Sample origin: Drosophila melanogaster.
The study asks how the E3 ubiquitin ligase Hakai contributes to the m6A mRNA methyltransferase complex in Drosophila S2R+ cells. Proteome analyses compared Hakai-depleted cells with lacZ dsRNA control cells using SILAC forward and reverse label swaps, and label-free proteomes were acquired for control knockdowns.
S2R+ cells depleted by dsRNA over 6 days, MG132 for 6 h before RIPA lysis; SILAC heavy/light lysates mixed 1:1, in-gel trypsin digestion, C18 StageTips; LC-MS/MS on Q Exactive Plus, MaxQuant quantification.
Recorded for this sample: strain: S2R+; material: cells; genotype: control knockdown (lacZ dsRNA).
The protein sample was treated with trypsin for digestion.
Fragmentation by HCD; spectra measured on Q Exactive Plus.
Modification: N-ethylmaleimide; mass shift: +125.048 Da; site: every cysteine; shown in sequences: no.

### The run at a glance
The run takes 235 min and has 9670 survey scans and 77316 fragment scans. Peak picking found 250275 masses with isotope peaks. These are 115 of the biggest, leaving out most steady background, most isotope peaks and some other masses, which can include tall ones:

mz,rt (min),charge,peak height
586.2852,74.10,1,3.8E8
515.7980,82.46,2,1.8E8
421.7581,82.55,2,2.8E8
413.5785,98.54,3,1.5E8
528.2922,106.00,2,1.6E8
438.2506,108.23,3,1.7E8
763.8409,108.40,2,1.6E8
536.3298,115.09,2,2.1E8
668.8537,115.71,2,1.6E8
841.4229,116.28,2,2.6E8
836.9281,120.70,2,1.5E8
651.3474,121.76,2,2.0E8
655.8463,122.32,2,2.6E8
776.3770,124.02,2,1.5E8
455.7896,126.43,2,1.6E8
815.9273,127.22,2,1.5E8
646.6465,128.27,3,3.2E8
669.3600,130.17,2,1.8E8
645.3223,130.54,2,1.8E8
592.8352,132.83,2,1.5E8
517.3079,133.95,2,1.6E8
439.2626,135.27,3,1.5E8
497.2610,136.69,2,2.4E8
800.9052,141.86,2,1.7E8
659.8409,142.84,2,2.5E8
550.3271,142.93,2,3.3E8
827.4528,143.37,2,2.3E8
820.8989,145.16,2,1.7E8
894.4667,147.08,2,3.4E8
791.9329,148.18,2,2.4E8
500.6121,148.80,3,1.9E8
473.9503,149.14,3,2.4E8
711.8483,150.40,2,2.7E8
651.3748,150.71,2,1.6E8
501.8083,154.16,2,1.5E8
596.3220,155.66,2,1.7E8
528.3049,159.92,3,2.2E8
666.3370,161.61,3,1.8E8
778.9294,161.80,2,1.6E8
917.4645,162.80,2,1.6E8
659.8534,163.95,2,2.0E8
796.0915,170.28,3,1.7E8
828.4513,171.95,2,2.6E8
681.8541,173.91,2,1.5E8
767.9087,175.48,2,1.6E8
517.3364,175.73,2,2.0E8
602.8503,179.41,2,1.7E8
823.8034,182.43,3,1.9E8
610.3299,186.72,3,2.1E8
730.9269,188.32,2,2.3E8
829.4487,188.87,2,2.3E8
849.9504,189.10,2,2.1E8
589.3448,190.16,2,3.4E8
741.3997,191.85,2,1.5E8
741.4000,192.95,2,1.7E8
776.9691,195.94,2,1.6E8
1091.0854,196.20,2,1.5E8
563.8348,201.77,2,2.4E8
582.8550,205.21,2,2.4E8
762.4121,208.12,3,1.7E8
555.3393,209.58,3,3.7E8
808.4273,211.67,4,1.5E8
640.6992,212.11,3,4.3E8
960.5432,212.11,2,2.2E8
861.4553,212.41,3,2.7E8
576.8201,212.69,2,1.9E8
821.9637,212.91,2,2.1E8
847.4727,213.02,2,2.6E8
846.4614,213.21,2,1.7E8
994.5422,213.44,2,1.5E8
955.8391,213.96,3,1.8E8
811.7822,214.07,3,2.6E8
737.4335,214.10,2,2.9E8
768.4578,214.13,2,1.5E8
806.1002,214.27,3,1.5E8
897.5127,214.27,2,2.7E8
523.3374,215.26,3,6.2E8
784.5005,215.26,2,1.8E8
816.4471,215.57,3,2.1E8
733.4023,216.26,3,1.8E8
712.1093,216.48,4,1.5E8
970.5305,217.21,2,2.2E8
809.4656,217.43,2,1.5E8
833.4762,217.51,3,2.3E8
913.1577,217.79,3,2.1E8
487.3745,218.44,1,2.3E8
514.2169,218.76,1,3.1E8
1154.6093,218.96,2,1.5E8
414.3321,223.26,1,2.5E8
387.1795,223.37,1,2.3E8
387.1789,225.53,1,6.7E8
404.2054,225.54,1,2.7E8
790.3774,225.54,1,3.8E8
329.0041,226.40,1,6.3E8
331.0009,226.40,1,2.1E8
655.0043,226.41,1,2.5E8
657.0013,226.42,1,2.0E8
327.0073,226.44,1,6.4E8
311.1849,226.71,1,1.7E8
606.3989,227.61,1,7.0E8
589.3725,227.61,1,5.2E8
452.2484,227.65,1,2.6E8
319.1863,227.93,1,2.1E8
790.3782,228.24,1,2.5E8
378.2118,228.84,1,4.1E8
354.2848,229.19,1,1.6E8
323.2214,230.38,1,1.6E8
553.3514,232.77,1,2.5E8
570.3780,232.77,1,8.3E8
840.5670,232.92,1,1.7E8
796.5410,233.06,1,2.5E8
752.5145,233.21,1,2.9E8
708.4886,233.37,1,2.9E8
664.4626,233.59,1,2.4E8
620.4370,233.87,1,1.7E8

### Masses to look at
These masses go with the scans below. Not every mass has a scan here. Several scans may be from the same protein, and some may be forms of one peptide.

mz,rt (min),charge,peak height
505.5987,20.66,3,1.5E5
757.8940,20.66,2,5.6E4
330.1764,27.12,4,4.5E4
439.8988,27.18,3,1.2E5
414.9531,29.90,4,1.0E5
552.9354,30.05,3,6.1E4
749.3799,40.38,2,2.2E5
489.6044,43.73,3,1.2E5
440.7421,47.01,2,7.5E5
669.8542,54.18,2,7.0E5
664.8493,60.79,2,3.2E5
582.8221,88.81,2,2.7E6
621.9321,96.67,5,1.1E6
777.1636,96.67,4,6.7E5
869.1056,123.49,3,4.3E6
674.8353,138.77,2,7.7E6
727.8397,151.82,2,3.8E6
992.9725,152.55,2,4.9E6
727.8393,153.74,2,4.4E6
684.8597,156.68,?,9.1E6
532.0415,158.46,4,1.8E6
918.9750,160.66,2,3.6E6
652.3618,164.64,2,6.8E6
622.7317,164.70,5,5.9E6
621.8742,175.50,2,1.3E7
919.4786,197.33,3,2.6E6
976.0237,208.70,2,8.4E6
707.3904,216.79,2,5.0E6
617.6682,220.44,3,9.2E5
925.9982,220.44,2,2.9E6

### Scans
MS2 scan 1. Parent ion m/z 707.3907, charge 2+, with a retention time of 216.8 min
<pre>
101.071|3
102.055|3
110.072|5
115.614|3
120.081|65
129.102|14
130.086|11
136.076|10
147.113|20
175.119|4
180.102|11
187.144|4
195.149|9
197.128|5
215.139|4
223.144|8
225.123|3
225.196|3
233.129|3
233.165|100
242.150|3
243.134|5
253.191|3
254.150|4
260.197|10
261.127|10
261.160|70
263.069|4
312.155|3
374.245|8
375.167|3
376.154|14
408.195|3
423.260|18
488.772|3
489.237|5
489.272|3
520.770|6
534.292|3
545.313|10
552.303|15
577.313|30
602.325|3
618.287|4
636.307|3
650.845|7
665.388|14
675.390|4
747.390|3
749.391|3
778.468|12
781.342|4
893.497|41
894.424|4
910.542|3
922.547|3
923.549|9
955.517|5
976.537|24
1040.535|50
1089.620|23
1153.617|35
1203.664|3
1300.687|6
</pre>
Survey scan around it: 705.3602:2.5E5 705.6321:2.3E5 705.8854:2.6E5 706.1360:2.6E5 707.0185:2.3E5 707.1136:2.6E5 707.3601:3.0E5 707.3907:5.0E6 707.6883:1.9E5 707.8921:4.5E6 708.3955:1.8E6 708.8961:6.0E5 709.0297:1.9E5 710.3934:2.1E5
Potential peptides:
* LFIM[+15.9949]DLLEYLK	0.99
From: Receptor mediated endocytosis 8, isoform A (Rme-8, A1Z7S0)
Fragment matches:
m/z 102.06: imm. E
m/z 120.08: imm. F
m/z 129.10: y1-18
m/z 130.09: y1-17
m/z 136.08: imm. Y
m/z 147.11: y1
m/z 215.14: internal-LE-28
m/z 225.12: internal-LE-18
m/z 233.17: a2
m/z 243.13: internal-LE
m/z 260.20: y2
m/z 261.13: internal-IM[+15.9949]
m/z 261.16: b2
m/z 263.07: internal-M[+15.9949]D
m/z 374.25: b3
m/z 376.15: internal-IM[+15.9949]D
m/z 408.20: internal-FIM[+15.9949]
m/z 423.26: y3
m/z 488.77: y8-64^2+
m/z 489.24: internal-IM[+15.9949]DL
m/z 489.27: y8-64^2+ isotope
m/z 520.77: y8^2+
m/z 534.29: y4-18
m/z 545.31: y9-64^2+
m/z 552.30: y4
m/z 577.31: y9^2+
m/z 636.31: b5
m/z 650.85: y10^2+
m/z 665.39: y5
m/z 675.39: precursor-64^2+
m/z 749.39: b6
m/z 778.47: y6
m/z 893.50: y7
m/z 976.54: y8-64
m/z 1040.54: y8
m/z 1089.62: y9-64
m/z 1153.62: y9
m/z 1203.66: b10-64
m/z 1300.69: y10

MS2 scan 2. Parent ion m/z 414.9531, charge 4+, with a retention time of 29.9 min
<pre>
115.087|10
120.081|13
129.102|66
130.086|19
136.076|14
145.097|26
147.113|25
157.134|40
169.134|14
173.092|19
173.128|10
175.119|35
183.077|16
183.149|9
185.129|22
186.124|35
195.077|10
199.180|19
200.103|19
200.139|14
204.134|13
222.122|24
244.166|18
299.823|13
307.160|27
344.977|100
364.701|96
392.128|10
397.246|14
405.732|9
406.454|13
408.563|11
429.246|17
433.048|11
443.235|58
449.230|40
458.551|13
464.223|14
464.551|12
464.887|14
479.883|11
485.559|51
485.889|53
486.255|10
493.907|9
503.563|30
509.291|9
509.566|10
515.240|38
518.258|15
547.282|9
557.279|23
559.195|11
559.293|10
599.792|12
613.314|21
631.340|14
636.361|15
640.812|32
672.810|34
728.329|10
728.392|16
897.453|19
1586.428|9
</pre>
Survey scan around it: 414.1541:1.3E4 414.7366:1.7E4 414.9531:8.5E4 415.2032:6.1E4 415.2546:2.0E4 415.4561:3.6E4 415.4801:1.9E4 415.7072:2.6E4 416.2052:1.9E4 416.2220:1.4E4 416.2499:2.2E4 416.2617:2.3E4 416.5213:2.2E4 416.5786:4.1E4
Potential peptides:
* LAQM[+15.9949]YHPDKNPNGR	0.90
From: Receptor mediated endocytosis 8, isoform A (Rme-8, A1Z7S0)
Fragment matches:
m/z 136.08: imm. Y
m/z 157.13: a2
m/z 175.12: y1
m/z 185.13: b2
m/z 222.12: y4^2+
m/z 299.82: y8^3+
m/z 443.24: y4
m/z 449.23: y8^2+
m/z 515.24: y13^3+
m/z 557.28: y5
m/z 640.81: y11-64^2+
m/z 672.81: y11^2+
m/z 728.33: y12-17^2+
m/z 897.45: y8

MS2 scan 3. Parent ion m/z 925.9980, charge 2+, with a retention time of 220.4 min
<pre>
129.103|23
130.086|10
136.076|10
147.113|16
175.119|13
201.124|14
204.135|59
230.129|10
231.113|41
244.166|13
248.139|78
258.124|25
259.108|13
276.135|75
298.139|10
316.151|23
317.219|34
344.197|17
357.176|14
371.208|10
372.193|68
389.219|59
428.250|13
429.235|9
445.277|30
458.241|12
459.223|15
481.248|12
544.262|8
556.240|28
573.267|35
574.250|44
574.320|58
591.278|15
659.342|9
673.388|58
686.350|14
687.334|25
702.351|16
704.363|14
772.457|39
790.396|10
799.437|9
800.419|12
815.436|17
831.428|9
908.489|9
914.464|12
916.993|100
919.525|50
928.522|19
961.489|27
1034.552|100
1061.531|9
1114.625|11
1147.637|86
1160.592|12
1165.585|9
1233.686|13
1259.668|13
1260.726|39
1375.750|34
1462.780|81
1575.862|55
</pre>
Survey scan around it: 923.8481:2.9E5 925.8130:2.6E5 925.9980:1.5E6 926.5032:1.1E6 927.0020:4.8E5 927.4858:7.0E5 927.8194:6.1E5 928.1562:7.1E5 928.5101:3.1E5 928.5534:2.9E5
Potential peptides:
* QFLSDLLDFVVEQIGK	0.99
From: Receptor mediated endocytosis 8, isoform A (Rme-8, A1Z7S0)
Fragment matches:
m/z 129.10: y1-18
m/z 130.09: y1-17
m/z 147.11: y1
m/z 201.12: internal-LS
m/z 204.14: y2
m/z 248.14: a2
m/z 258.12: b2-18
m/z 259.11: b2-17
m/z 276.14: b2
m/z 298.14: internal-LSD-18
m/z 316.15: internal-LSD
m/z 317.22: y3
m/z 357.18: internal-VEQ
m/z 371.21: b3-18
m/z 372.19: b3-17
m/z 389.22: b3
m/z 428.25: y4-17
m/z 429.24: internal-LSDL
m/z 445.28: y4
m/z 458.24: b4-18
m/z 459.22: b4-17
m/z 573.27: b5-18
m/z 574.25: b5-17
m/z 574.32: y5
m/z 591.28: b5
m/z 673.39: y6
m/z 686.35: b6-18
m/z 687.33: b6-17
m/z 704.36: b6
m/z 772.46: y7
m/z 799.44: b7-18
m/z 800.42: b7-17
m/z 914.46: b8-18
m/z 916.99: precursor-18^2+
m/z 919.53: y8
m/z 1034.55: y9
m/z 1061.53: b9-18
m/z 1147.64: y10
m/z 1160.59: b10-18
m/z 1259.67: b11-18
m/z 1260.73: y11
m/z 1375.75: y12
m/z 1462.78: y13
m/z 1575.86: y14

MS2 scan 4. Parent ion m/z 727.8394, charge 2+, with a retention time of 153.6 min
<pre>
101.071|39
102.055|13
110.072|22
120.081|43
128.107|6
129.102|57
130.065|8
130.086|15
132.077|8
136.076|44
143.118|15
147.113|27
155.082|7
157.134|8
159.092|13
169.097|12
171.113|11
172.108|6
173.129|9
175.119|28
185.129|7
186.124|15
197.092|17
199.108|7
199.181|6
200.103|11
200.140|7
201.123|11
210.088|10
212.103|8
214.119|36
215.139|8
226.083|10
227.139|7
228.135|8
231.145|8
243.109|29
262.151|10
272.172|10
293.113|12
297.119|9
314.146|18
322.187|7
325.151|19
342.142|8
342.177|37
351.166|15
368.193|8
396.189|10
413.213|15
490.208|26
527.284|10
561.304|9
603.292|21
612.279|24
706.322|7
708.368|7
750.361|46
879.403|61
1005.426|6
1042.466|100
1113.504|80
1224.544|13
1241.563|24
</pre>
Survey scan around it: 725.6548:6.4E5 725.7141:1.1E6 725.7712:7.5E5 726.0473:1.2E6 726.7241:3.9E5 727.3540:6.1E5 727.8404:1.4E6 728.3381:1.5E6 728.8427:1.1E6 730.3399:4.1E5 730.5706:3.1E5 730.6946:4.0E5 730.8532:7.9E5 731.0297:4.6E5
Potential peptides:
* VNQAYEFLCSR	0.99
From: Receptor mediated endocytosis 8, isoform A (Rme-8, A1Z7S0)
Fragment matches:
m/z 101.07: imm. Q
m/z 102.06: imm. E
m/z 120.08: imm. F
m/z 136.08: imm. Y
m/z 172.11: internal-QA-28
m/z 175.12: y1
m/z 186.12: a2
m/z 197.09: b2-17
m/z 200.10: internal-QA
m/z 214.12: b2
m/z 243.11: internal-NQ
m/z 262.15: y2
m/z 293.11: internal-YE
m/z 314.15: internal-NQA
m/z 325.15: b3-17
m/z 342.18: b3
m/z 396.19: b4-17
m/z 413.21: b4
m/z 490.21: y3
m/z 603.29: y4
m/z 612.28: y9-18^2+
m/z 750.36: y5
m/z 879.40: y6
m/z 1042.47: y7
m/z 1113.50: y8
m/z 1224.54: y9-17
m/z 1241.56: y9

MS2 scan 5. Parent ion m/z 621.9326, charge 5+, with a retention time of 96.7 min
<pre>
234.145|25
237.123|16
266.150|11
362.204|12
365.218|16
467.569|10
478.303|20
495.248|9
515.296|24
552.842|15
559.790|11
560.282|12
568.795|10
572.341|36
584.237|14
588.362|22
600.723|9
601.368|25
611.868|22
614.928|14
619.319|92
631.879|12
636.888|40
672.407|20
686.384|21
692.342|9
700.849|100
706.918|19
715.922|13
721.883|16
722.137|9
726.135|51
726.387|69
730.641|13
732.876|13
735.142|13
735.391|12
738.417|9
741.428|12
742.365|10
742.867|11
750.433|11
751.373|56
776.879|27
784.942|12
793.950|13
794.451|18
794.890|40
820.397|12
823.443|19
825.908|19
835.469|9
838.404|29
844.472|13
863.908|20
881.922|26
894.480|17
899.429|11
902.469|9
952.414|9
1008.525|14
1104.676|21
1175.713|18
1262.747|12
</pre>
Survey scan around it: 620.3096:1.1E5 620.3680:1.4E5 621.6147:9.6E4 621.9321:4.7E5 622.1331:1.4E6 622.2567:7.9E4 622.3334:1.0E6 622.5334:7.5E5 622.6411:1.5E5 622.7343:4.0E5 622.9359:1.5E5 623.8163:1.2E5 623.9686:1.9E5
Potential peptides:
* APPVIKPKPSVSAASSSTYTQNAHNPLQSK	0.99
From: Receptor mediated endocytosis 8, isoform A (Rme-8, A1Z7S0)
Fragment matches:
m/z 234.15: y2
m/z 266.15: b3
m/z 362.20: y3
m/z 365.22: b4
m/z 467.57: y12^3+
m/z 478.30: b5
m/z 559.79: y10-18^2+
m/z 560.28: y10-17^2+
m/z 568.80: y10^2+
m/z 572.34: y5
m/z 601.37: b12^2+
m/z 619.32: y11^2+
m/z 636.89: b13^2+
m/z 672.41: b14^2+
m/z 686.38: y6
m/z 692.34: y12-17^2+
m/z 700.85: y12^2+
m/z 706.92: b15-18^2+
m/z 715.92: b15^2+
m/z 742.37: y13-18^2+
m/z 742.87: y13-17^2+
m/z 750.43: b16-18^2+
m/z 751.37: y13^2+
m/z 793.95: b17-18^2+
m/z 794.45: b17-18^2+ isotope
m/z 794.89: y14^2+
m/z 823.44: y7
m/z 838.40: y15^2+
m/z 844.47: b18-18^2+
m/z 881.92: y16^2+
m/z 894.48: y8
m/z 1008.53: y9

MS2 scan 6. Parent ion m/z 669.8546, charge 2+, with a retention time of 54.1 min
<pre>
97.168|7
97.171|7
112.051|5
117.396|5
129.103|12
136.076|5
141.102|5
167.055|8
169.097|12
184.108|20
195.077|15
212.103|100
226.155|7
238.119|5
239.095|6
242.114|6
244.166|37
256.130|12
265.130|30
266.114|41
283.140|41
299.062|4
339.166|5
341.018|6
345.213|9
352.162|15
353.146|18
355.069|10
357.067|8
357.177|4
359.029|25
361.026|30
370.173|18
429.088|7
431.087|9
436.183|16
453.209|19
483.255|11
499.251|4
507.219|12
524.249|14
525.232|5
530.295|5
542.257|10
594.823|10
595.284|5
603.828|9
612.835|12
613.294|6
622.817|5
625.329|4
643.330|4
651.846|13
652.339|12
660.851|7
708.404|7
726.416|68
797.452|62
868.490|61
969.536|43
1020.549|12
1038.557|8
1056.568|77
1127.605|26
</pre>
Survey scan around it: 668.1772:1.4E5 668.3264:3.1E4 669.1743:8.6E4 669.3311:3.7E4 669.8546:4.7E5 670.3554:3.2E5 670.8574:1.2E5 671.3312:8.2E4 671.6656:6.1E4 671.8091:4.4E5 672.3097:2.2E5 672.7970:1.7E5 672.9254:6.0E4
Potential peptides:
* NPASTAAPVNATPK	0.99
From: Receptor mediated endocytosis 8, isoform A (Rme-8, A1Z7S0)
Fragment matches:
m/z 129.10: y1-18
m/z 141.10: internal-PA-28
m/z 169.10: internal-PA
m/z 184.11: a2
m/z 195.08: b2-17
m/z 212.10: b2
m/z 226.16: y2-18
m/z 238.12: internal-PAS-18
m/z 244.17: y2
m/z 256.13: internal-PAS
m/z 265.13: b3-18
m/z 266.11: b3-17
m/z 283.14: b3
m/z 345.21: y3
m/z 352.16: b4-18
m/z 353.15: b4-17
m/z 357.18: internal-PAST
m/z 370.17: b4
m/z 453.21: b5-18
m/z 483.26: internal-PVNAT
m/z 499.25: internal-PASTAA
m/z 524.25: b6-18
m/z 525.23: b6-17
m/z 530.30: y5
m/z 542.26: b6
m/z 595.28: b7-18
m/z 603.83: y13-18^2+
m/z 612.84: y13^2+
m/z 613.29: b7
m/z 660.85: precursor-18^2+
m/z 708.40: y7-18
m/z 726.42: y7
m/z 797.45: y8
m/z 868.49: y9
m/z 969.54: y10
m/z 1038.56: y11-18
m/z 1056.57: y11
m/z 1127.61: y12

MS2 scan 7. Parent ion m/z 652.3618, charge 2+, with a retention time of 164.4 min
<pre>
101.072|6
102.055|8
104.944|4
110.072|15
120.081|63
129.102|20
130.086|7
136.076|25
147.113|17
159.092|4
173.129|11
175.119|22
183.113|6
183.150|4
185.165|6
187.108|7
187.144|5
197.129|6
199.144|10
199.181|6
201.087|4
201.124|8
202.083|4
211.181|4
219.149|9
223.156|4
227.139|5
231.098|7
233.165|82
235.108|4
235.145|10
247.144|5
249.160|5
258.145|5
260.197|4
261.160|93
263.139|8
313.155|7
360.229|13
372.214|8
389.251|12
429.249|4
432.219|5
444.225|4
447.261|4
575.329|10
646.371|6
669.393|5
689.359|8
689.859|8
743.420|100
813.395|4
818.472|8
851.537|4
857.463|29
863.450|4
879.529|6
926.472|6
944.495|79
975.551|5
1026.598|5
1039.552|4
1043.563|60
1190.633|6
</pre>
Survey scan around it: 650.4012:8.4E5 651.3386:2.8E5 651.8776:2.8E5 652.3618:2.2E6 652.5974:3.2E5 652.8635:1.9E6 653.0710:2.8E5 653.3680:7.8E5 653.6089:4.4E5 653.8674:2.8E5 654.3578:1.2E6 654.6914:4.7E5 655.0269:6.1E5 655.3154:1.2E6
Potential peptides:
* LFVSNPAWTLR	0.99
From: Receptor mediated endocytosis 8, isoform A (Rme-8, A1Z7S0)
Fragment matches:
m/z 120.08: imm. F
m/z 159.09: imm. W
m/z 175.12: y1
m/z 187.11: internal-VS
m/z 202.08: internal-SN
m/z 219.15: internal-FV-28
m/z 233.17: a2
m/z 247.14: internal-FV
m/z 261.16: b2
m/z 360.23: b3
m/z 372.21: y6^2+
m/z 389.25: y3
m/z 429.25: b4-18
m/z 447.26: b4
m/z 575.33: y4
m/z 646.37: y5
m/z 743.42: y6
m/z 857.46: y7
m/z 944.50: y8
m/z 1043.56: y9
m/z 1190.63: y10

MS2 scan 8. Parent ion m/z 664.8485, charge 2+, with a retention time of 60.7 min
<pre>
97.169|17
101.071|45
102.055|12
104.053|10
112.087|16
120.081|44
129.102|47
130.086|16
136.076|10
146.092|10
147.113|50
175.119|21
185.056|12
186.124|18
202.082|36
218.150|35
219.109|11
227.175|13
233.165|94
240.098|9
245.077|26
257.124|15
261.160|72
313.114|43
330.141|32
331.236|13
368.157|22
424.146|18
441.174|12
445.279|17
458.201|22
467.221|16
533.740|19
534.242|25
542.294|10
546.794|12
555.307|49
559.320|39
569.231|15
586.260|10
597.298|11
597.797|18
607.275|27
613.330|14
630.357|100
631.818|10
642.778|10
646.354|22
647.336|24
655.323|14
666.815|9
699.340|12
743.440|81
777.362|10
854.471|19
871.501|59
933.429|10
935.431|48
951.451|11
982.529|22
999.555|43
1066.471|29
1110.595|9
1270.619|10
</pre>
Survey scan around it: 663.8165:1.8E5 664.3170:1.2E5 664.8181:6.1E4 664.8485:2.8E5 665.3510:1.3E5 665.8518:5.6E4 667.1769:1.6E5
Potential peptides:
* SNQQQLANNLAK	0.99
From: Receptor mediated endocytosis 8, isoform A (Rme-8, A1Z7S0)
Fragment matches:
m/z 101.07: imm. Q
m/z 129.10: y1-18
m/z 130.09: y1-17
m/z 147.11: y1
m/z 185.06: b2-17
m/z 202.08: b2
m/z 218.15: y2
m/z 257.12: internal-QQ
m/z 313.11: b3-17
m/z 330.14: b3
m/z 331.24: y3
m/z 441.17: b4-17
m/z 445.28: y4
m/z 458.20: b4
m/z 542.29: y5-17
m/z 559.32: y5
m/z 569.23: b5-17
m/z 586.26: b5
m/z 613.33: y6-17
m/z 630.36: y6
m/z 699.34: b6
m/z 743.44: y7
m/z 854.47: y8-17
m/z 871.50: y8
m/z 982.53: y9-17
m/z 999.56: y9
m/z 1110.60: y10-17

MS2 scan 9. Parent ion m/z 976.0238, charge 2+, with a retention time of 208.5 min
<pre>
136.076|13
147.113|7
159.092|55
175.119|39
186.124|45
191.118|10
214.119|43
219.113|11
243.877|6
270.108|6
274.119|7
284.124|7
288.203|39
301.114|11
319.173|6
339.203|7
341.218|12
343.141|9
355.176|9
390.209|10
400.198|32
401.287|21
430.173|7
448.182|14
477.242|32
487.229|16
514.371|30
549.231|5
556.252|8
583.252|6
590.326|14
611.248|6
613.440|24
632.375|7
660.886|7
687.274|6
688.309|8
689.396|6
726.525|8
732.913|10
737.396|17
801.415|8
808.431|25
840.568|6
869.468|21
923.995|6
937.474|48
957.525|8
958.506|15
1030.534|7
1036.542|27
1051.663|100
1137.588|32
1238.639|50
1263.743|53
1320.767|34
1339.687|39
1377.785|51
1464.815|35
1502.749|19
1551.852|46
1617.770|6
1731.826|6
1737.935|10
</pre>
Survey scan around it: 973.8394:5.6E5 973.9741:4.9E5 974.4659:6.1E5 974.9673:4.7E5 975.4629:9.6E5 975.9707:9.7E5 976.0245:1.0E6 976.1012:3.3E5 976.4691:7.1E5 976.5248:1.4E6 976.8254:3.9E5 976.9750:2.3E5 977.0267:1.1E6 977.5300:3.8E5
Potential peptides:
* NVWSSGGPDPNNIVLILR	0.99
From: Receptor mediated endocytosis 8, isoform A (Rme-8, A1Z7S0)
Fragment matches:
m/z 159.09: imm. W
m/z 175.12: y1
m/z 186.12: a2
m/z 214.12: b2
m/z 270.11: internal-GPD
m/z 274.12: internal-WS
m/z 288.20: y2
m/z 400.20: b3
m/z 401.29: y3
m/z 487.23: b4
m/z 514.37: y4
m/z 556.25: b5-18
m/z 613.44: y5
m/z 632.38: y11^2+
m/z 660.89: y12^2+
m/z 688.31: b7
m/z 689.40: y13^2+
m/z 726.53: y6
m/z 732.91: y14^2+
m/z 840.57: y7
m/z 869.47: y16^2+
m/z 1051.66: y9
m/z 1263.74: y11
m/z 1320.77: y12
m/z 1377.79: y13
m/z 1464.82: y14
m/z 1551.85: y15
m/z 1737.94: y16
Another precursor seems to contribute: FAGGDYTTTVEAFISASGR (2+, m/z 975.46): b2 219.11, y3 319.17, y4 390.21, b5 448.18, y5 477.24, y6 590.33, b6 611.25, y7 737.40, y8 808.43, y9 937.47, y10 1036.54, y11 1137.59, y12 1238.64, y13 1339.69, y14 1502.75, y15 1617.77, y17 1731.83

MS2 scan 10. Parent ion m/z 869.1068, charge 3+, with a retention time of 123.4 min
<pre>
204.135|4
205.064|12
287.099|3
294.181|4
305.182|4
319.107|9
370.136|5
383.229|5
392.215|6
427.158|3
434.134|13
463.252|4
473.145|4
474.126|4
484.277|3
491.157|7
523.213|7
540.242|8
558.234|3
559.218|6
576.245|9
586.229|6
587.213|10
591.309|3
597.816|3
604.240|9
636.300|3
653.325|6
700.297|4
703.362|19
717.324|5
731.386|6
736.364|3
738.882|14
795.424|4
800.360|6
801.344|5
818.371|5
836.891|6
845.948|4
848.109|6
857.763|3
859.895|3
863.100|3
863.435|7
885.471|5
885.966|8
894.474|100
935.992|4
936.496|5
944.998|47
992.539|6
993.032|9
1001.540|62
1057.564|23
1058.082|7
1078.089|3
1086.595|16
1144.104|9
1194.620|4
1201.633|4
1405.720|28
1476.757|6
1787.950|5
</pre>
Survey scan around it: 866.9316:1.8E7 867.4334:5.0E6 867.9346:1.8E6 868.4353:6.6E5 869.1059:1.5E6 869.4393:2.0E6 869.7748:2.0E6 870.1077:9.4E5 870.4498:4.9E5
Potential peptides:
* M[+15.9949]GNDGILTPTLAPNHPQLQQASTGK	0.99
From: Receptor mediated endocytosis 8, isoform A (Rme-8, A1Z7S0)
Fragment matches:
m/z 204.14: y2
m/z 205.06: b2
m/z 287.10: internal-GND
m/z 305.18: y3
m/z 319.11: b3
m/z 370.14: b4-64
m/z 383.23: internal-PTLA
m/z 392.22: y4
m/z 427.16: b5-64
m/z 434.13: b4
m/z 463.25: y5
m/z 473.15: b5-18
m/z 474.13: b5-17
m/z 491.16: b5
m/z 540.24: b6-64
m/z 576.25: a6
m/z 586.23: b6-18
m/z 587.21: b6-17
m/z 591.31: y6
m/z 597.82: y11^2+
m/z 604.24: b6
m/z 653.33: b7-64
m/z 700.30: b7-17
m/z 703.36: y13^2+
m/z 717.32: b7
m/z 738.88: y14^2+
m/z 795.42: y15^2+
m/z 800.36: b8-18
m/z 801.34: b8-17
m/z 818.37: b8
m/z 845.95: y16^2+
m/z 863.10: precursor-18^3+
m/z 863.44: precursor-17^3+
m/z 885.47: y17-18^2+
m/z 885.97: y17-17^2+
m/z 894.47: y17^2+
m/z 935.99: y18-18^2+
m/z 936.50: y18-18^2+ isotope
m/z 945.00: y18^2+
m/z 992.54: y19-18^2+
m/z 993.03: y19-17^2+
m/z 1001.54: y19^2+
m/z 1057.56: y10
m/z 1058.08: y20^2+
m/z 1078.09: y21-17^2+
m/z 1086.60: y21^2+
m/z 1144.10: y22^2+
m/z 1194.62: y11
m/z 1405.72: y13
m/z 1476.76: y14
m/z 1787.95: y17

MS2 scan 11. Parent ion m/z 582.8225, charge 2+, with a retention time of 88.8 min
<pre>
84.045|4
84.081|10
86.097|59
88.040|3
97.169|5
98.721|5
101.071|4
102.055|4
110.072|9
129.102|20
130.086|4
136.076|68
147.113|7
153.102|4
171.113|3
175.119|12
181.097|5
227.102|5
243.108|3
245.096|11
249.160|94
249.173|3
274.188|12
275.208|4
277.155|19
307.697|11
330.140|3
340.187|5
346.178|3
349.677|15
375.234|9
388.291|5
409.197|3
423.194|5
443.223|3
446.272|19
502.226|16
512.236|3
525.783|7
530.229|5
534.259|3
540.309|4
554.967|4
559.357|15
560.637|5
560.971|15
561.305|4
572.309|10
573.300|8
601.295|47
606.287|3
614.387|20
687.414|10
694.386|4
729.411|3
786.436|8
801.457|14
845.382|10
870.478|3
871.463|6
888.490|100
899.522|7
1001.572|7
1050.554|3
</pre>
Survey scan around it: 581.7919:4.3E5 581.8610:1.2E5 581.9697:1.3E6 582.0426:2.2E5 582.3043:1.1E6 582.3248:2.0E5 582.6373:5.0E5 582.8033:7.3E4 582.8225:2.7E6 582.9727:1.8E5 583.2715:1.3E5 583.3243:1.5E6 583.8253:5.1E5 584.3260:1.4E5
Potential peptides:
* YISNQLATVR	0.99
From: Receptor mediated endocytosis 8, isoform A (Rme-8, A1Z7S0)
Fragment matches:
m/z 84.05: imm. Q-17
m/z 86.10: imm. L/I
m/z 101.07: imm. Q
m/z 136.08: imm. Y
m/z 175.12: y1
m/z 243.11: internal-NQ
m/z 249.16: a2
m/z 274.19: y2
m/z 277.16: b2
m/z 330.14: internal-SNQ
m/z 346.18: b3-18
m/z 375.23: y3
m/z 443.22: internal-ISNQ
m/z 446.27: y4
m/z 559.36: y5
m/z 606.29: b5
m/z 687.41: y6
m/z 801.46: y7
m/z 870.48: y8-18
m/z 871.46: y8-17
m/z 888.49: y8
m/z 1001.57: y9
Another precursor seems to contribute: TRDEVPM[+15.9949]LGDPELKK (3+, m/z 581.97): y1 147.11, y2 275.21, y3 388.29, b4 502.23, b5 601.30, y5 614.39, y6 729.41, y7 786.44, b7 845.38, y8 899.52

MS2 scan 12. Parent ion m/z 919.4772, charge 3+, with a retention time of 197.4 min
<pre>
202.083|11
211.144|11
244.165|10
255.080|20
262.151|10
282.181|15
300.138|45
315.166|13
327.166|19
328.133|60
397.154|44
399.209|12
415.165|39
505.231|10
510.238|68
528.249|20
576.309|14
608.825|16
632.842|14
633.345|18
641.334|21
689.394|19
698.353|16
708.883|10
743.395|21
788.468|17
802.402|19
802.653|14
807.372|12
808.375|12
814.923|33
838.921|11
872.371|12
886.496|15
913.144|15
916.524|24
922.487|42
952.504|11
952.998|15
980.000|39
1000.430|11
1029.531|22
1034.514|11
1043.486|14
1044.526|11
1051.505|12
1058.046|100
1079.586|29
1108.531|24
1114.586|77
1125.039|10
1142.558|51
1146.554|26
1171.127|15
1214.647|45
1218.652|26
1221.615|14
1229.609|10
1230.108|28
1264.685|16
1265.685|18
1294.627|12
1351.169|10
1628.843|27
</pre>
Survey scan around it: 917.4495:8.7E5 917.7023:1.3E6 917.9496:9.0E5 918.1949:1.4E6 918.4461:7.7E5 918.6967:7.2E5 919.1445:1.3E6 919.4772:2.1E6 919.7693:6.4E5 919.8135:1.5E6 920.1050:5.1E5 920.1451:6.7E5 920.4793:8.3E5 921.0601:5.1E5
Potential peptides:
* CVSILGVDSKPDSLHYQVISNVTR via the M+1 peak	0.99
From: Receptor mediated endocytosis 8, isoform A (Rme-8, A1Z7S0)
Fragment matches:
m/z 202.08: internal-SN
m/z 300.14: a2
m/z 315.17: internal-ISN
m/z 328.13: b2
m/z 397.15: b3-18
m/z 415.17: b3
m/z 510.24: b4-18
m/z 528.25: b4
m/z 576.31: y5
m/z 608.83: y10^2+
m/z 641.33: b5
m/z 689.39: y6
m/z 698.35: b6
m/z 708.88: y12^2+
m/z 788.47: y7
m/z 814.92: y14^2+
m/z 838.92: b15^2+
m/z 913.14: precursor-18^3+
m/z 916.52: y8
m/z 922.49: y16^2+
m/z 980.00: y17^2+
m/z 1029.53: y18^2+
m/z 1058.05: y19^2+
m/z 1079.59: y9
m/z 1114.59: y20^2+
m/z 1171.13: y21^2+
m/z 1214.65: y22^2+
m/z 1628.84: y14

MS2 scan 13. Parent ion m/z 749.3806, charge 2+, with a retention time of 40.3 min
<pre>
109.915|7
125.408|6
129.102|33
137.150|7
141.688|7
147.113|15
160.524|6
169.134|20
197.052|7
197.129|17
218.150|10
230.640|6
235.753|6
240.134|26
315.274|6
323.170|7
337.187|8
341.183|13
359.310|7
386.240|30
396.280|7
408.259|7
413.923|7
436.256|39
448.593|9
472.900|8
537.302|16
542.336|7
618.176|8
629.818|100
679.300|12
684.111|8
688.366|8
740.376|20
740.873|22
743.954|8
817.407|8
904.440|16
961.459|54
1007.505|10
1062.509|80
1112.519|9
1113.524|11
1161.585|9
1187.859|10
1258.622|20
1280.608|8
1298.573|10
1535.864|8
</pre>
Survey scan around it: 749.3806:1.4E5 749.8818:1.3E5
Potential peptides:
* [-17.0265]-QKPVTGSETNSPAAK	0.99
From: Receptor mediated endocytosis 8, isoform A (Rme-8, A1Z7S0)
Fragment matches:
m/z 129.10: y1-18
m/z 147.11: y1
m/z 169.13: internal-PV-28
m/z 197.13: internal-PV
m/z 218.15: y2
m/z 240.13: b2
m/z 337.19: b3
m/z 341.18: b7^2+
m/z 386.24: y4
m/z 408.26: a4
m/z 436.26: b4
m/z 537.30: b5
m/z 629.82: y13^2+
m/z 688.37: y7
m/z 740.38: precursor-18^2+
m/z 740.87: precursor-17^2+
m/z 817.41: y8
m/z 904.44: y9
m/z 961.46: y10
m/z 1062.51: y11
m/z 1112.52: b11
m/z 1113.52: b11 isotope
m/z 1161.59: y12
m/z 1258.62: y13
m/z 1280.61: b13

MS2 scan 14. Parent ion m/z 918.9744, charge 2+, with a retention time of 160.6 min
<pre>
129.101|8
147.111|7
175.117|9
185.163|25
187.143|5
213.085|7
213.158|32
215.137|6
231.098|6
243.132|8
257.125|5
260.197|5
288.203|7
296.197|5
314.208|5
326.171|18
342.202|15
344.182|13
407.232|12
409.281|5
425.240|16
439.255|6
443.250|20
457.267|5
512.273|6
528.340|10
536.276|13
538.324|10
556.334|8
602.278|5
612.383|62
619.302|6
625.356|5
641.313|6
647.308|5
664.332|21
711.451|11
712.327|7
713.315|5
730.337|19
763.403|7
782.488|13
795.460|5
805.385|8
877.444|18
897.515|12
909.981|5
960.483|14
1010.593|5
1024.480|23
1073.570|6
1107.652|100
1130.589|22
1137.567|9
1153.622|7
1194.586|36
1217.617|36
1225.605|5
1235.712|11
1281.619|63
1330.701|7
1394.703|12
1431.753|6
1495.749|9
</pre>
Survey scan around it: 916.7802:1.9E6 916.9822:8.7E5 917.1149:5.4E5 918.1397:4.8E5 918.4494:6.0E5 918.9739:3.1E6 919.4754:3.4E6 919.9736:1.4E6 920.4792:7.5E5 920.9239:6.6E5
Potential peptides:
* VLETLSGLM[+15.9949]NVQEM[+15.9949]IK	0.99
From: Receptor mediated endocytosis 8, isoform A (Rme-8, A1Z7S0)
Fragment matches:
m/z 129.10: y1-18
m/z 147.11: y1
m/z 185.16: a2
m/z 187.14: internal-TL-28
m/z 213.09: internal-ET-18
m/z 213.16: b2
m/z 215.14: internal-TL
m/z 231.10: internal-ET
m/z 243.13: internal-LE
m/z 260.20: y2
m/z 314.21: a3
m/z 326.17: internal-LET-18
m/z 342.20: b3
m/z 344.18: internal-LET
m/z 407.23: y3
m/z 425.24: b4-18
m/z 443.25: b4
m/z 457.27: internal-LETL
m/z 528.34: a5
m/z 536.28: y4
m/z 538.32: b5-18
m/z 556.33: b5
m/z 625.36: b6-18
m/z 641.31: y11^2+
m/z 647.31: y5-17
m/z 664.33: y5
m/z 763.40: y6
m/z 795.46: b8-18
m/z 877.44: y7
m/z 960.48: y8-64
m/z 1024.48: y8
m/z 1073.57: y9-64
m/z 1130.59: y10-64
m/z 1137.57: y9
m/z 1194.59: y10
m/z 1217.62: y11-64
m/z 1281.62: y11
m/z 1330.70: y12-64
m/z 1394.70: y12
m/z 1431.75: y13-64
m/z 1495.75: y13
Another precursor seems to contribute: LSGSEQQPLDAVPNIIR (2+, m/z 918.99): y1 175.12, y2 288.20, b6 602.28, y5 612.38, y6 711.45, b7 730.34, y7 782.49, y8 897.52, y9 1010.59, y10 1107.65, b12 1225.61, y11 1235.71

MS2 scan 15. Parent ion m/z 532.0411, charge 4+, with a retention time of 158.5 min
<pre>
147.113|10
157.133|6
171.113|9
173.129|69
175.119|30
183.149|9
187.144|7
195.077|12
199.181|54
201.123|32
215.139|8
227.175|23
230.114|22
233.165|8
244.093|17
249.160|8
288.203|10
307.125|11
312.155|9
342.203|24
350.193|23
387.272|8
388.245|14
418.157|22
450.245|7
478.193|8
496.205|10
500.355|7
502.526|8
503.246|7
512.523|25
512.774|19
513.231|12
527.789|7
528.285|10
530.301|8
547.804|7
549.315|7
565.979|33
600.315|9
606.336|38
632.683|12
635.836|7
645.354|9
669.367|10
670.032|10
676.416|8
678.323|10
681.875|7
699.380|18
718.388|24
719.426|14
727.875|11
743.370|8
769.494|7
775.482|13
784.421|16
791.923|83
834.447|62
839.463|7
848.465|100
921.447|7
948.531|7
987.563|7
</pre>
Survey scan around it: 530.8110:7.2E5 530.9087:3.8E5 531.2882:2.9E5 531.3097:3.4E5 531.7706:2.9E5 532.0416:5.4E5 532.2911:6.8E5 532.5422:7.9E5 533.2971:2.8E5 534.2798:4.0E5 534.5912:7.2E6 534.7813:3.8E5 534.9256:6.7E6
Potential peptides:
* TQSILFERYPDVLRPYK	0.99
From: Receptor mediated endocytosis 8, isoform A (Rme-8, A1Z7S0)
Fragment matches:
m/z 147.11: y1
m/z 230.11: b2
m/z 312.16: internal-PDV
m/z 388.25: y6^2+
m/z 527.79: precursor-17^4+
m/z 528.29: y12^3+
m/z 565.98: y13^3+
m/z 632.68: y15^3+
m/z 645.35: y10-17^2+
m/z 676.42: y5
m/z 718.39: y11^2+
m/z 775.48: y6
m/z 791.92: y12^2+
m/z 839.46: y13-18^2+
m/z 848.47: y13^2+
m/z 948.53: y15^2+
m/z 987.56: y8

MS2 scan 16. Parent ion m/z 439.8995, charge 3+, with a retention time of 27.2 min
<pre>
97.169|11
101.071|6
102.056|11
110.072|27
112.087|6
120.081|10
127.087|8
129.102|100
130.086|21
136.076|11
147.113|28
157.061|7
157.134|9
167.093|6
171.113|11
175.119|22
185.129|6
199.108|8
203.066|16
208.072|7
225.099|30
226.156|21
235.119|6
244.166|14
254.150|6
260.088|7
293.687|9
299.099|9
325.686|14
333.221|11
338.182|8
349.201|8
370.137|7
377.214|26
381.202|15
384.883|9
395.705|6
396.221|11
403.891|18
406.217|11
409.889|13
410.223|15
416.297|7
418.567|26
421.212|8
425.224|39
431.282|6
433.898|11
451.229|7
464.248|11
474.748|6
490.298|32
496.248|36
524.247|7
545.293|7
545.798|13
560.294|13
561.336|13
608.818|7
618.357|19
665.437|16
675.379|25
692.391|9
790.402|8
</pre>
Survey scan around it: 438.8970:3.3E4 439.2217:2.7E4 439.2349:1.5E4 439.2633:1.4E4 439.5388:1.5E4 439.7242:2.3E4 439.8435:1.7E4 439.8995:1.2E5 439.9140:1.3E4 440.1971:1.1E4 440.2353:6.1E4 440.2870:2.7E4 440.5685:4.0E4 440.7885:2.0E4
Potential peptides:
* TPKPDESM[+15.9949]IRK	0.99
From: Receptor mediated endocytosis 8, isoform A (Rme-8, A1Z7S0)
Fragment matches:
m/z 102.06: imm. E
m/z 112.09: imm. R-17
m/z 129.10: y1-18
m/z 130.09: y1-17
m/z 147.11: y1
m/z 171.11: a2
m/z 199.11: b2
m/z 293.69: y5-64^2+
m/z 325.69: y5^2+
m/z 381.20: y6-18^2+
m/z 406.22: y10^3+
m/z 416.30: y3
m/z 418.57: precursor-64^3+
m/z 433.90: precursor-18^3+
m/z 464.25: y8-64^2+
m/z 496.25: y8^2+
m/z 560.29: y9^2+
m/z 608.82: y10^2+

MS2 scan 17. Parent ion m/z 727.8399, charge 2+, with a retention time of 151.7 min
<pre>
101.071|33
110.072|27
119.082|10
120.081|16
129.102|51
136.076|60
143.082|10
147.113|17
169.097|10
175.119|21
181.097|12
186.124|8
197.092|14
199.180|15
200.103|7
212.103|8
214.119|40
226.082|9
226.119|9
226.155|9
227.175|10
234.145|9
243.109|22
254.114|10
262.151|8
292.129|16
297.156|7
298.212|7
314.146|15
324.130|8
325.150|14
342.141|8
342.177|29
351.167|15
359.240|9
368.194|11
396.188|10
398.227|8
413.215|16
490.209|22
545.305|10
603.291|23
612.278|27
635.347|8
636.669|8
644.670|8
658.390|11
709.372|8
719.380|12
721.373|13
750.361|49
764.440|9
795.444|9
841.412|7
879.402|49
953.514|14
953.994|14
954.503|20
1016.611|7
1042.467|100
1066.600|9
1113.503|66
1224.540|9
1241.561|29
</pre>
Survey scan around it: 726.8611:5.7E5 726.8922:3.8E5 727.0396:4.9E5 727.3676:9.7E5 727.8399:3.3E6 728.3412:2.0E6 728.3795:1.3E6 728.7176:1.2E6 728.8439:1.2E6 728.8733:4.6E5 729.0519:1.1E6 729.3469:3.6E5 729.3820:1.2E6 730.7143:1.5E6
Same precursor as scan 4, but 2 min earlier. The peaks in common include scan 4's y2, y3, y4, y5, y6, y7, y8 and y9.
Potential peptides:
* VNQAYEFLCSR	0.99
From: Receptor mediated endocytosis 8, isoform A (Rme-8, A1Z7S0)
Fragment matches:
m/z 101.07: imm. Q
m/z 120.08: imm. F
m/z 136.08: imm. Y
m/z 175.12: y1
m/z 186.12: a2
m/z 197.09: b2-17
m/z 200.10: internal-QA
m/z 214.12: b2
m/z 243.11: internal-NQ
m/z 262.15: y2
m/z 314.15: internal-NQA
m/z 325.15: b3-17
m/z 342.18: b3
m/z 396.19: b4-17
m/z 413.22: b4
m/z 490.21: y3
m/z 603.29: y4
m/z 612.28: y9-18^2+
m/z 750.36: y5
m/z 879.40: y6
m/z 1042.47: y7
m/z 1113.50: y8
m/z 1224.54: y9-17
m/z 1241.56: y9

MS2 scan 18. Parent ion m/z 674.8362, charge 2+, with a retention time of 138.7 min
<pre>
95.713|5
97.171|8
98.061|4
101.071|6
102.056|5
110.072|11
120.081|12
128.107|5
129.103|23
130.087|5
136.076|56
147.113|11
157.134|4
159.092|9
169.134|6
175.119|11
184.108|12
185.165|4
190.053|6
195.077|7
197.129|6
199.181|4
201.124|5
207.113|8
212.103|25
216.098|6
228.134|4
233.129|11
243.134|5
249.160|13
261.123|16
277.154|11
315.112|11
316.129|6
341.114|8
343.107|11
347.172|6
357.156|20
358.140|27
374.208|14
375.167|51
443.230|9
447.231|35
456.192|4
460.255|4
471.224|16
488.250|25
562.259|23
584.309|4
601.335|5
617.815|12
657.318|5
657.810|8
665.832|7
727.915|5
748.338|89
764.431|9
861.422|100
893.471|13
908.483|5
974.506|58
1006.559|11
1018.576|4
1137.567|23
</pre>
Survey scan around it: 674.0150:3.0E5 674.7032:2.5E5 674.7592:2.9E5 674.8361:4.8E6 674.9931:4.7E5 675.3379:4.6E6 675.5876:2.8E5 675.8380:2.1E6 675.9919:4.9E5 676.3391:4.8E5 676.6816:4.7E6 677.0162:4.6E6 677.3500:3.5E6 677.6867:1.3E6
Potential peptides:
* NPYLIWDNGTR	0.99
From: Receptor mediated endocytosis 8, isoform A (Rme-8, A1Z7S0)
Fragment matches:
m/z 136.08: imm. Y
m/z 159.09: imm. W
m/z 175.12: y1
m/z 184.11: a2
m/z 195.08: b2-17
m/z 212.10: b2
m/z 233.13: internal-PY-28
m/z 249.16: internal-YL-28
m/z 261.12: internal-PY
m/z 277.15: internal-YL
m/z 347.17: a3
m/z 357.16: b3-18
m/z 358.14: b3-17
m/z 374.21: internal-PYL
m/z 375.17: b3
m/z 447.23: y4
m/z 460.26: a4
m/z 471.22: b4-17
m/z 488.25: b4
m/z 562.26: y5
m/z 584.31: b5-17
m/z 601.34: b5
m/z 617.82: y10^2+
m/z 665.83: precursor-18^2+
m/z 748.34: y6
m/z 861.42: y7
m/z 974.51: y8
m/z 1137.57: y9

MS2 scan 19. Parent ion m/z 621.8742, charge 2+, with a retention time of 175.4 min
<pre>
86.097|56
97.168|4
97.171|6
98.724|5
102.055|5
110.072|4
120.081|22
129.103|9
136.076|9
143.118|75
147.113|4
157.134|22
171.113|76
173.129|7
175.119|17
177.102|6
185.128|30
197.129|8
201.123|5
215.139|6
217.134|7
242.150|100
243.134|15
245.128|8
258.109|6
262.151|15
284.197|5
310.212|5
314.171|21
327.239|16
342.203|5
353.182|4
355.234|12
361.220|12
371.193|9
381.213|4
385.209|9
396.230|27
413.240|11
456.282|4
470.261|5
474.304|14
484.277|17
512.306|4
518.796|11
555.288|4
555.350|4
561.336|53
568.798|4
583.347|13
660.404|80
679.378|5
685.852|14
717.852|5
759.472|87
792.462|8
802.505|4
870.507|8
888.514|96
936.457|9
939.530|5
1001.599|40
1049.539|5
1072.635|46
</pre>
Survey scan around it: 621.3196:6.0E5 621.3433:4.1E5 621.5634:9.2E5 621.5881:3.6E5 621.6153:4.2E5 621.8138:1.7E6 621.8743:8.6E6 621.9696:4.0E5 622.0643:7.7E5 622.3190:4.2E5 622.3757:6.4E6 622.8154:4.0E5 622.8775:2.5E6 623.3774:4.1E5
Potential peptides:
* AVALEVVSLVSR	0.99
From: Receptor mediated endocytosis 8, isoform A (Rme-8, A1Z7S0)
Fragment matches:
m/z 86.10: imm. L/I
m/z 102.06: imm. E
m/z 143.12: a2
m/z 157.13: internal-AL-28
m/z 171.11: b2
m/z 173.13: internal-SL-28
m/z 175.12: y1
m/z 185.13: internal-AL
m/z 201.12: internal-SL
m/z 215.14: internal-LE-28
m/z 242.15: b3
m/z 243.13: internal-LE
m/z 262.15: y2
m/z 284.20: internal-VAL
m/z 314.17: internal-ALE
m/z 327.24: a4
m/z 342.20: internal-LEV
m/z 355.23: b4
m/z 361.22: y3
m/z 413.24: internal-VALE
m/z 456.28: a5
m/z 474.30: y4
m/z 484.28: b5
m/z 555.35: a6
m/z 561.34: y5
m/z 583.35: b6
m/z 660.40: y6
m/z 759.47: y7
m/z 870.51: y8-18
m/z 888.51: y8
m/z 1001.60: y9
m/z 1072.64: y10

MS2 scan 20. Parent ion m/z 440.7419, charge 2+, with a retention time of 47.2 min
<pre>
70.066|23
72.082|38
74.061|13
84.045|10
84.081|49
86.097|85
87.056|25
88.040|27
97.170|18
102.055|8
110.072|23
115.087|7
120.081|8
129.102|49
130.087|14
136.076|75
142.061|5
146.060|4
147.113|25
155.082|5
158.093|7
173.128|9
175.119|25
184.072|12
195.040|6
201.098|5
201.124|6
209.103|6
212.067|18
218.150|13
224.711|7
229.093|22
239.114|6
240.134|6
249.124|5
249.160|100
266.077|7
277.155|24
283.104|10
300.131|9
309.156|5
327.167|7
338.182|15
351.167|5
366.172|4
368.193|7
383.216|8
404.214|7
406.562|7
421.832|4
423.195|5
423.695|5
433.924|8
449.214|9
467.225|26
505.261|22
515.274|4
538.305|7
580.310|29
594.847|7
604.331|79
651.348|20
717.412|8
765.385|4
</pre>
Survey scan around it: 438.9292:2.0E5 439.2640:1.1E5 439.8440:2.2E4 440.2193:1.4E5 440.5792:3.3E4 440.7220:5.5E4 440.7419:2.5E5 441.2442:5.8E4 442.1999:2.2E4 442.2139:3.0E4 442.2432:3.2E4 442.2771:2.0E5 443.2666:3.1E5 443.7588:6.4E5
Potential peptides:
* YIVTGEAK	0.99
From: Receptor mediated endocytosis 8, isoform A (Rme-8, A1Z7S0)
Fragment matches:
m/z 72.08: imm. V
m/z 74.06: imm. T
m/z 84.05: imm. E-18
m/z 84.08: imm. K-17
m/z 86.10: imm. L/I
m/z 102.06: imm. E
m/z 129.10: y1-18
m/z 130.09: y1-17
m/z 136.08: imm. Y
m/z 147.11: y1
m/z 201.12: y2-17
m/z 218.15: y2
m/z 249.16: a2
m/z 277.16: b2
m/z 404.21: y4
m/z 505.26: y5
m/z 604.33: y6
m/z 717.41: y7

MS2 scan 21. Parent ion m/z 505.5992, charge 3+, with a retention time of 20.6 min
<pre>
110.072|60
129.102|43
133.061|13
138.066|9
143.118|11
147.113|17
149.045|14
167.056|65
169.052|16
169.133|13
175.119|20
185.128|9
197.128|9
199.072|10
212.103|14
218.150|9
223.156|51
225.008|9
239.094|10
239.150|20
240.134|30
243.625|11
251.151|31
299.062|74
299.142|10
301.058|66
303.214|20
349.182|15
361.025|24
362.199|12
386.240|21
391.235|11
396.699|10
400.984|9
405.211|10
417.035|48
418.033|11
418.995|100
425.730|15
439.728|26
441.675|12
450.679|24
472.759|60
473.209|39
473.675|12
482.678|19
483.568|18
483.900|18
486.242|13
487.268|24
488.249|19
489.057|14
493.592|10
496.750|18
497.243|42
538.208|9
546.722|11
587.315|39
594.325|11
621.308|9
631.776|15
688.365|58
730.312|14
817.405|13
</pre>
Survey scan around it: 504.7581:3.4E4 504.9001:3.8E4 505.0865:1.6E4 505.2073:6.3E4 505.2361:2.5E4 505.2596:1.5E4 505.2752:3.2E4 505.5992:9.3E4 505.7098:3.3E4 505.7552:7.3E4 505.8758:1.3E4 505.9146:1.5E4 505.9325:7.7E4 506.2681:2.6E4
Against scan 13, this peptide measures about 17.03 Da heavier. Recurring here: scan 13's y1, y2, y4, y7 and y8.
Potential peptides:
* QKPVTGSETNSPAAK	0.90
From: Receptor mediated endocytosis 8, isoform A (Rme-8, A1Z7S0)
Fragment matches:
m/z 129.10: y1-18
m/z 147.11: y1
m/z 218.15: y2
m/z 239.15: b2-18
m/z 240.13: b2-17
m/z 386.24: y4
m/z 405.21: b8-18^2+
m/z 587.32: y6
m/z 594.33: b6-17
m/z 621.31: y13-17^2+
m/z 688.37: y7
m/z 817.41: y8

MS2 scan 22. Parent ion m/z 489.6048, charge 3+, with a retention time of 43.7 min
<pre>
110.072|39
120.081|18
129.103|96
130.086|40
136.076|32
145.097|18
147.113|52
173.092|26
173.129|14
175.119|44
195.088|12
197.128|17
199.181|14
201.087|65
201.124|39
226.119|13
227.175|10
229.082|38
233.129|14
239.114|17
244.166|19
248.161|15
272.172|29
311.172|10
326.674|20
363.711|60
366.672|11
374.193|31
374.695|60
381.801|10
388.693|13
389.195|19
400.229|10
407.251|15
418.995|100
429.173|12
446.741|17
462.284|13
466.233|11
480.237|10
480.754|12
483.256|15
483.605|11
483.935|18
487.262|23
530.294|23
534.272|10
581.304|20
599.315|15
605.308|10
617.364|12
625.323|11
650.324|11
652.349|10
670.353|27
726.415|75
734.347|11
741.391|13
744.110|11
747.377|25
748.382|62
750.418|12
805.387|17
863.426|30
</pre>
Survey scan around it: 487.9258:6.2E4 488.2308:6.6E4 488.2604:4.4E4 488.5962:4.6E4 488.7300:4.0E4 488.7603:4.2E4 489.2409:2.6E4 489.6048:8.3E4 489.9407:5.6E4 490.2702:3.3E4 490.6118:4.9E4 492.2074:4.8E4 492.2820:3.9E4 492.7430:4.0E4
Relative to scan 6, the neutral mass is about 128.10 Da heavier. The peaks in common include scan 6's y2, y5 and y7. Moved by the same mass: scan 6's b6 to 670.35 (b7 here), b7 to 741.39 (b8 here).
Potential peptides:
* KNPASTAAPVNATPK	0.90
From: Receptor mediated endocytosis 8, isoform A (Rme-8, A1Z7S0)
Fragment matches:
m/z 129.10: y1-18
m/z 130.09: y1-17
m/z 147.11: y1
m/z 226.12: b2-17
m/z 244.17: y2
m/z 311.17: internal-PVN
m/z 326.67: b7-18^2+
m/z 363.71: y7^2+
m/z 483.26: internal-PVNAT
m/z 483.61: precursor-18^3+
m/z 483.94: precursor-18^3+ isotope
m/z 530.29: y5
m/z 581.30: b6-18
m/z 599.32: b6
m/z 670.35: b7
m/z 726.42: y7
m/z 741.39: b8

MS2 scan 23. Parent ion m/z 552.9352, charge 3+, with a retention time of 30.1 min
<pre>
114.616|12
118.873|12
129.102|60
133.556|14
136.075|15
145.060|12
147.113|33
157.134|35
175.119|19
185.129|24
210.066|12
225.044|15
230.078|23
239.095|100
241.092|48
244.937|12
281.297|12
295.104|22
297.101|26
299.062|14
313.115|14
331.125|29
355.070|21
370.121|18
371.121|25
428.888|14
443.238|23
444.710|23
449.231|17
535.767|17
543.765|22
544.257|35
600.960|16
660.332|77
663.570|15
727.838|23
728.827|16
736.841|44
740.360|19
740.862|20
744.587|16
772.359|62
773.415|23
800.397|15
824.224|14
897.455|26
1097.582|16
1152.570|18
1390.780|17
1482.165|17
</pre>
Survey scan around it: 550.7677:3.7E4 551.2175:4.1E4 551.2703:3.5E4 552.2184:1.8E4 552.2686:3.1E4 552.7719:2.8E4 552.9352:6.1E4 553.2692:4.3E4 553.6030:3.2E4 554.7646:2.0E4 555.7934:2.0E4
The same neutral mass as scan 2, in a different charge state and at about the same time. Shared peaks include scan 2's b2, y1, y4, y8 and y8^2+.
Potential peptides:
* LAQM[+15.9949]YHPDKNPNGR	0.90
From: Receptor mediated endocytosis 8, isoform A (Rme-8, A1Z7S0)
Fragment matches:
m/z 136.08: imm. Y
m/z 157.13: a2
m/z 175.12: y1
m/z 185.13: b2
m/z 443.24: y4
m/z 449.23: y8^2+
m/z 727.84: y12-18^2+
m/z 736.84: y12^2+
m/z 740.36: y13-64^2+
m/z 740.86: y13-64^2+ isotope
m/z 772.36: y13^2+
m/z 800.40: y7
m/z 897.46: y8

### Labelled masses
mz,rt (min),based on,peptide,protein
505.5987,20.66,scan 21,QKPVTGSETNSPAAK,Rme-8
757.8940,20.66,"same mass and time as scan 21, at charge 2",QKPVTGSETNSPAAK,Rme-8
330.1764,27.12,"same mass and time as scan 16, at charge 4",TPKPDESM[+15.9949]IRK,Rme-8
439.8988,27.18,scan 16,TPKPDESM[+15.9949]IRK,Rme-8
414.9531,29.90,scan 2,LAQM[+15.9949]YHPDKNPNGR,Rme-8
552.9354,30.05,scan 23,LAQM[+15.9949]YHPDKNPNGR,Rme-8
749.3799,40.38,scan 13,[-17.0265]-QKPVTGSETNSPAAK,Rme-8
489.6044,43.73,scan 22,KNPASTAAPVNATPK,Rme-8
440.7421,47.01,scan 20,YIVTGEAK,Rme-8
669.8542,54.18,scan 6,NPASTAAPVNATPK,Rme-8
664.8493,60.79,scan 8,SNQQQLANNLAK,Rme-8
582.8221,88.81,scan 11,YISNQLATVR,Rme-8
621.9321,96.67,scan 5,APPVIKPKPSVSAASSSTYTQNAHNPLQSK,Rme-8
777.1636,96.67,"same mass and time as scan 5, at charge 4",APPVIKPKPSVSAASSSTYTQNAHNPLQSK,Rme-8
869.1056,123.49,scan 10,M[+15.9949]GNDGILTPTLAPNHPQLQQASTGK,Rme-8
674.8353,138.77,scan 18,NPYLIWDNGTR,Rme-8
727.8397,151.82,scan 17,VNQAYEFLCSR,Rme-8
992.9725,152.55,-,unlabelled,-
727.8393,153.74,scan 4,VNQAYEFLCSR,Rme-8
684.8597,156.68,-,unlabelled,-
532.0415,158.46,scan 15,TQSILFERYPDVLRPYK,Rme-8
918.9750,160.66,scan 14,VLETLSGLM[+15.9949]NVQEM[+15.9949]IK,Rme-8
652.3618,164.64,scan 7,LFVSNPAWTLR,Rme-8
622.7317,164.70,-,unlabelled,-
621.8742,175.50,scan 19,AVALEVVSLVSR,Rme-8
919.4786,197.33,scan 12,CVSILGVDSKPDSLHYQVISNVTR via the M+1 peak,Rme-8
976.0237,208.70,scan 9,NVWSSGGPDPNNIVLILR,Rme-8
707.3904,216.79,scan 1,LFIM[+15.9949]DLLEYLK,Rme-8
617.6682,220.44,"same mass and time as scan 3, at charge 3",QFLSDLLDFVVEQIGK,Rme-8
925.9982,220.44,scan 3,QFLSDLLDFVVEQIGK,Rme-8

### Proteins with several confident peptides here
- Scans 1, 2, 3, 4, 5, 6, 7, 8, 9, 10, 11, 12, 13, 14, 15, 16, 17, 18, 19, 20, 21, 22 and 23: 20 peptides of Receptor mediated endocytosis 8, isoform A (Rme-8, A1Z7S0). These scans cover residues 1314-1324, 1329-1342, 1348-1393, 1458-1481, 1566-1577, 1595-1639, 1686-1693, 1708-1717, 1731-1741, 1805-1815, 1825-1864, 1959-1970, 2003-2018, 2154-2164 and 2168-2183 of its 2408 residues.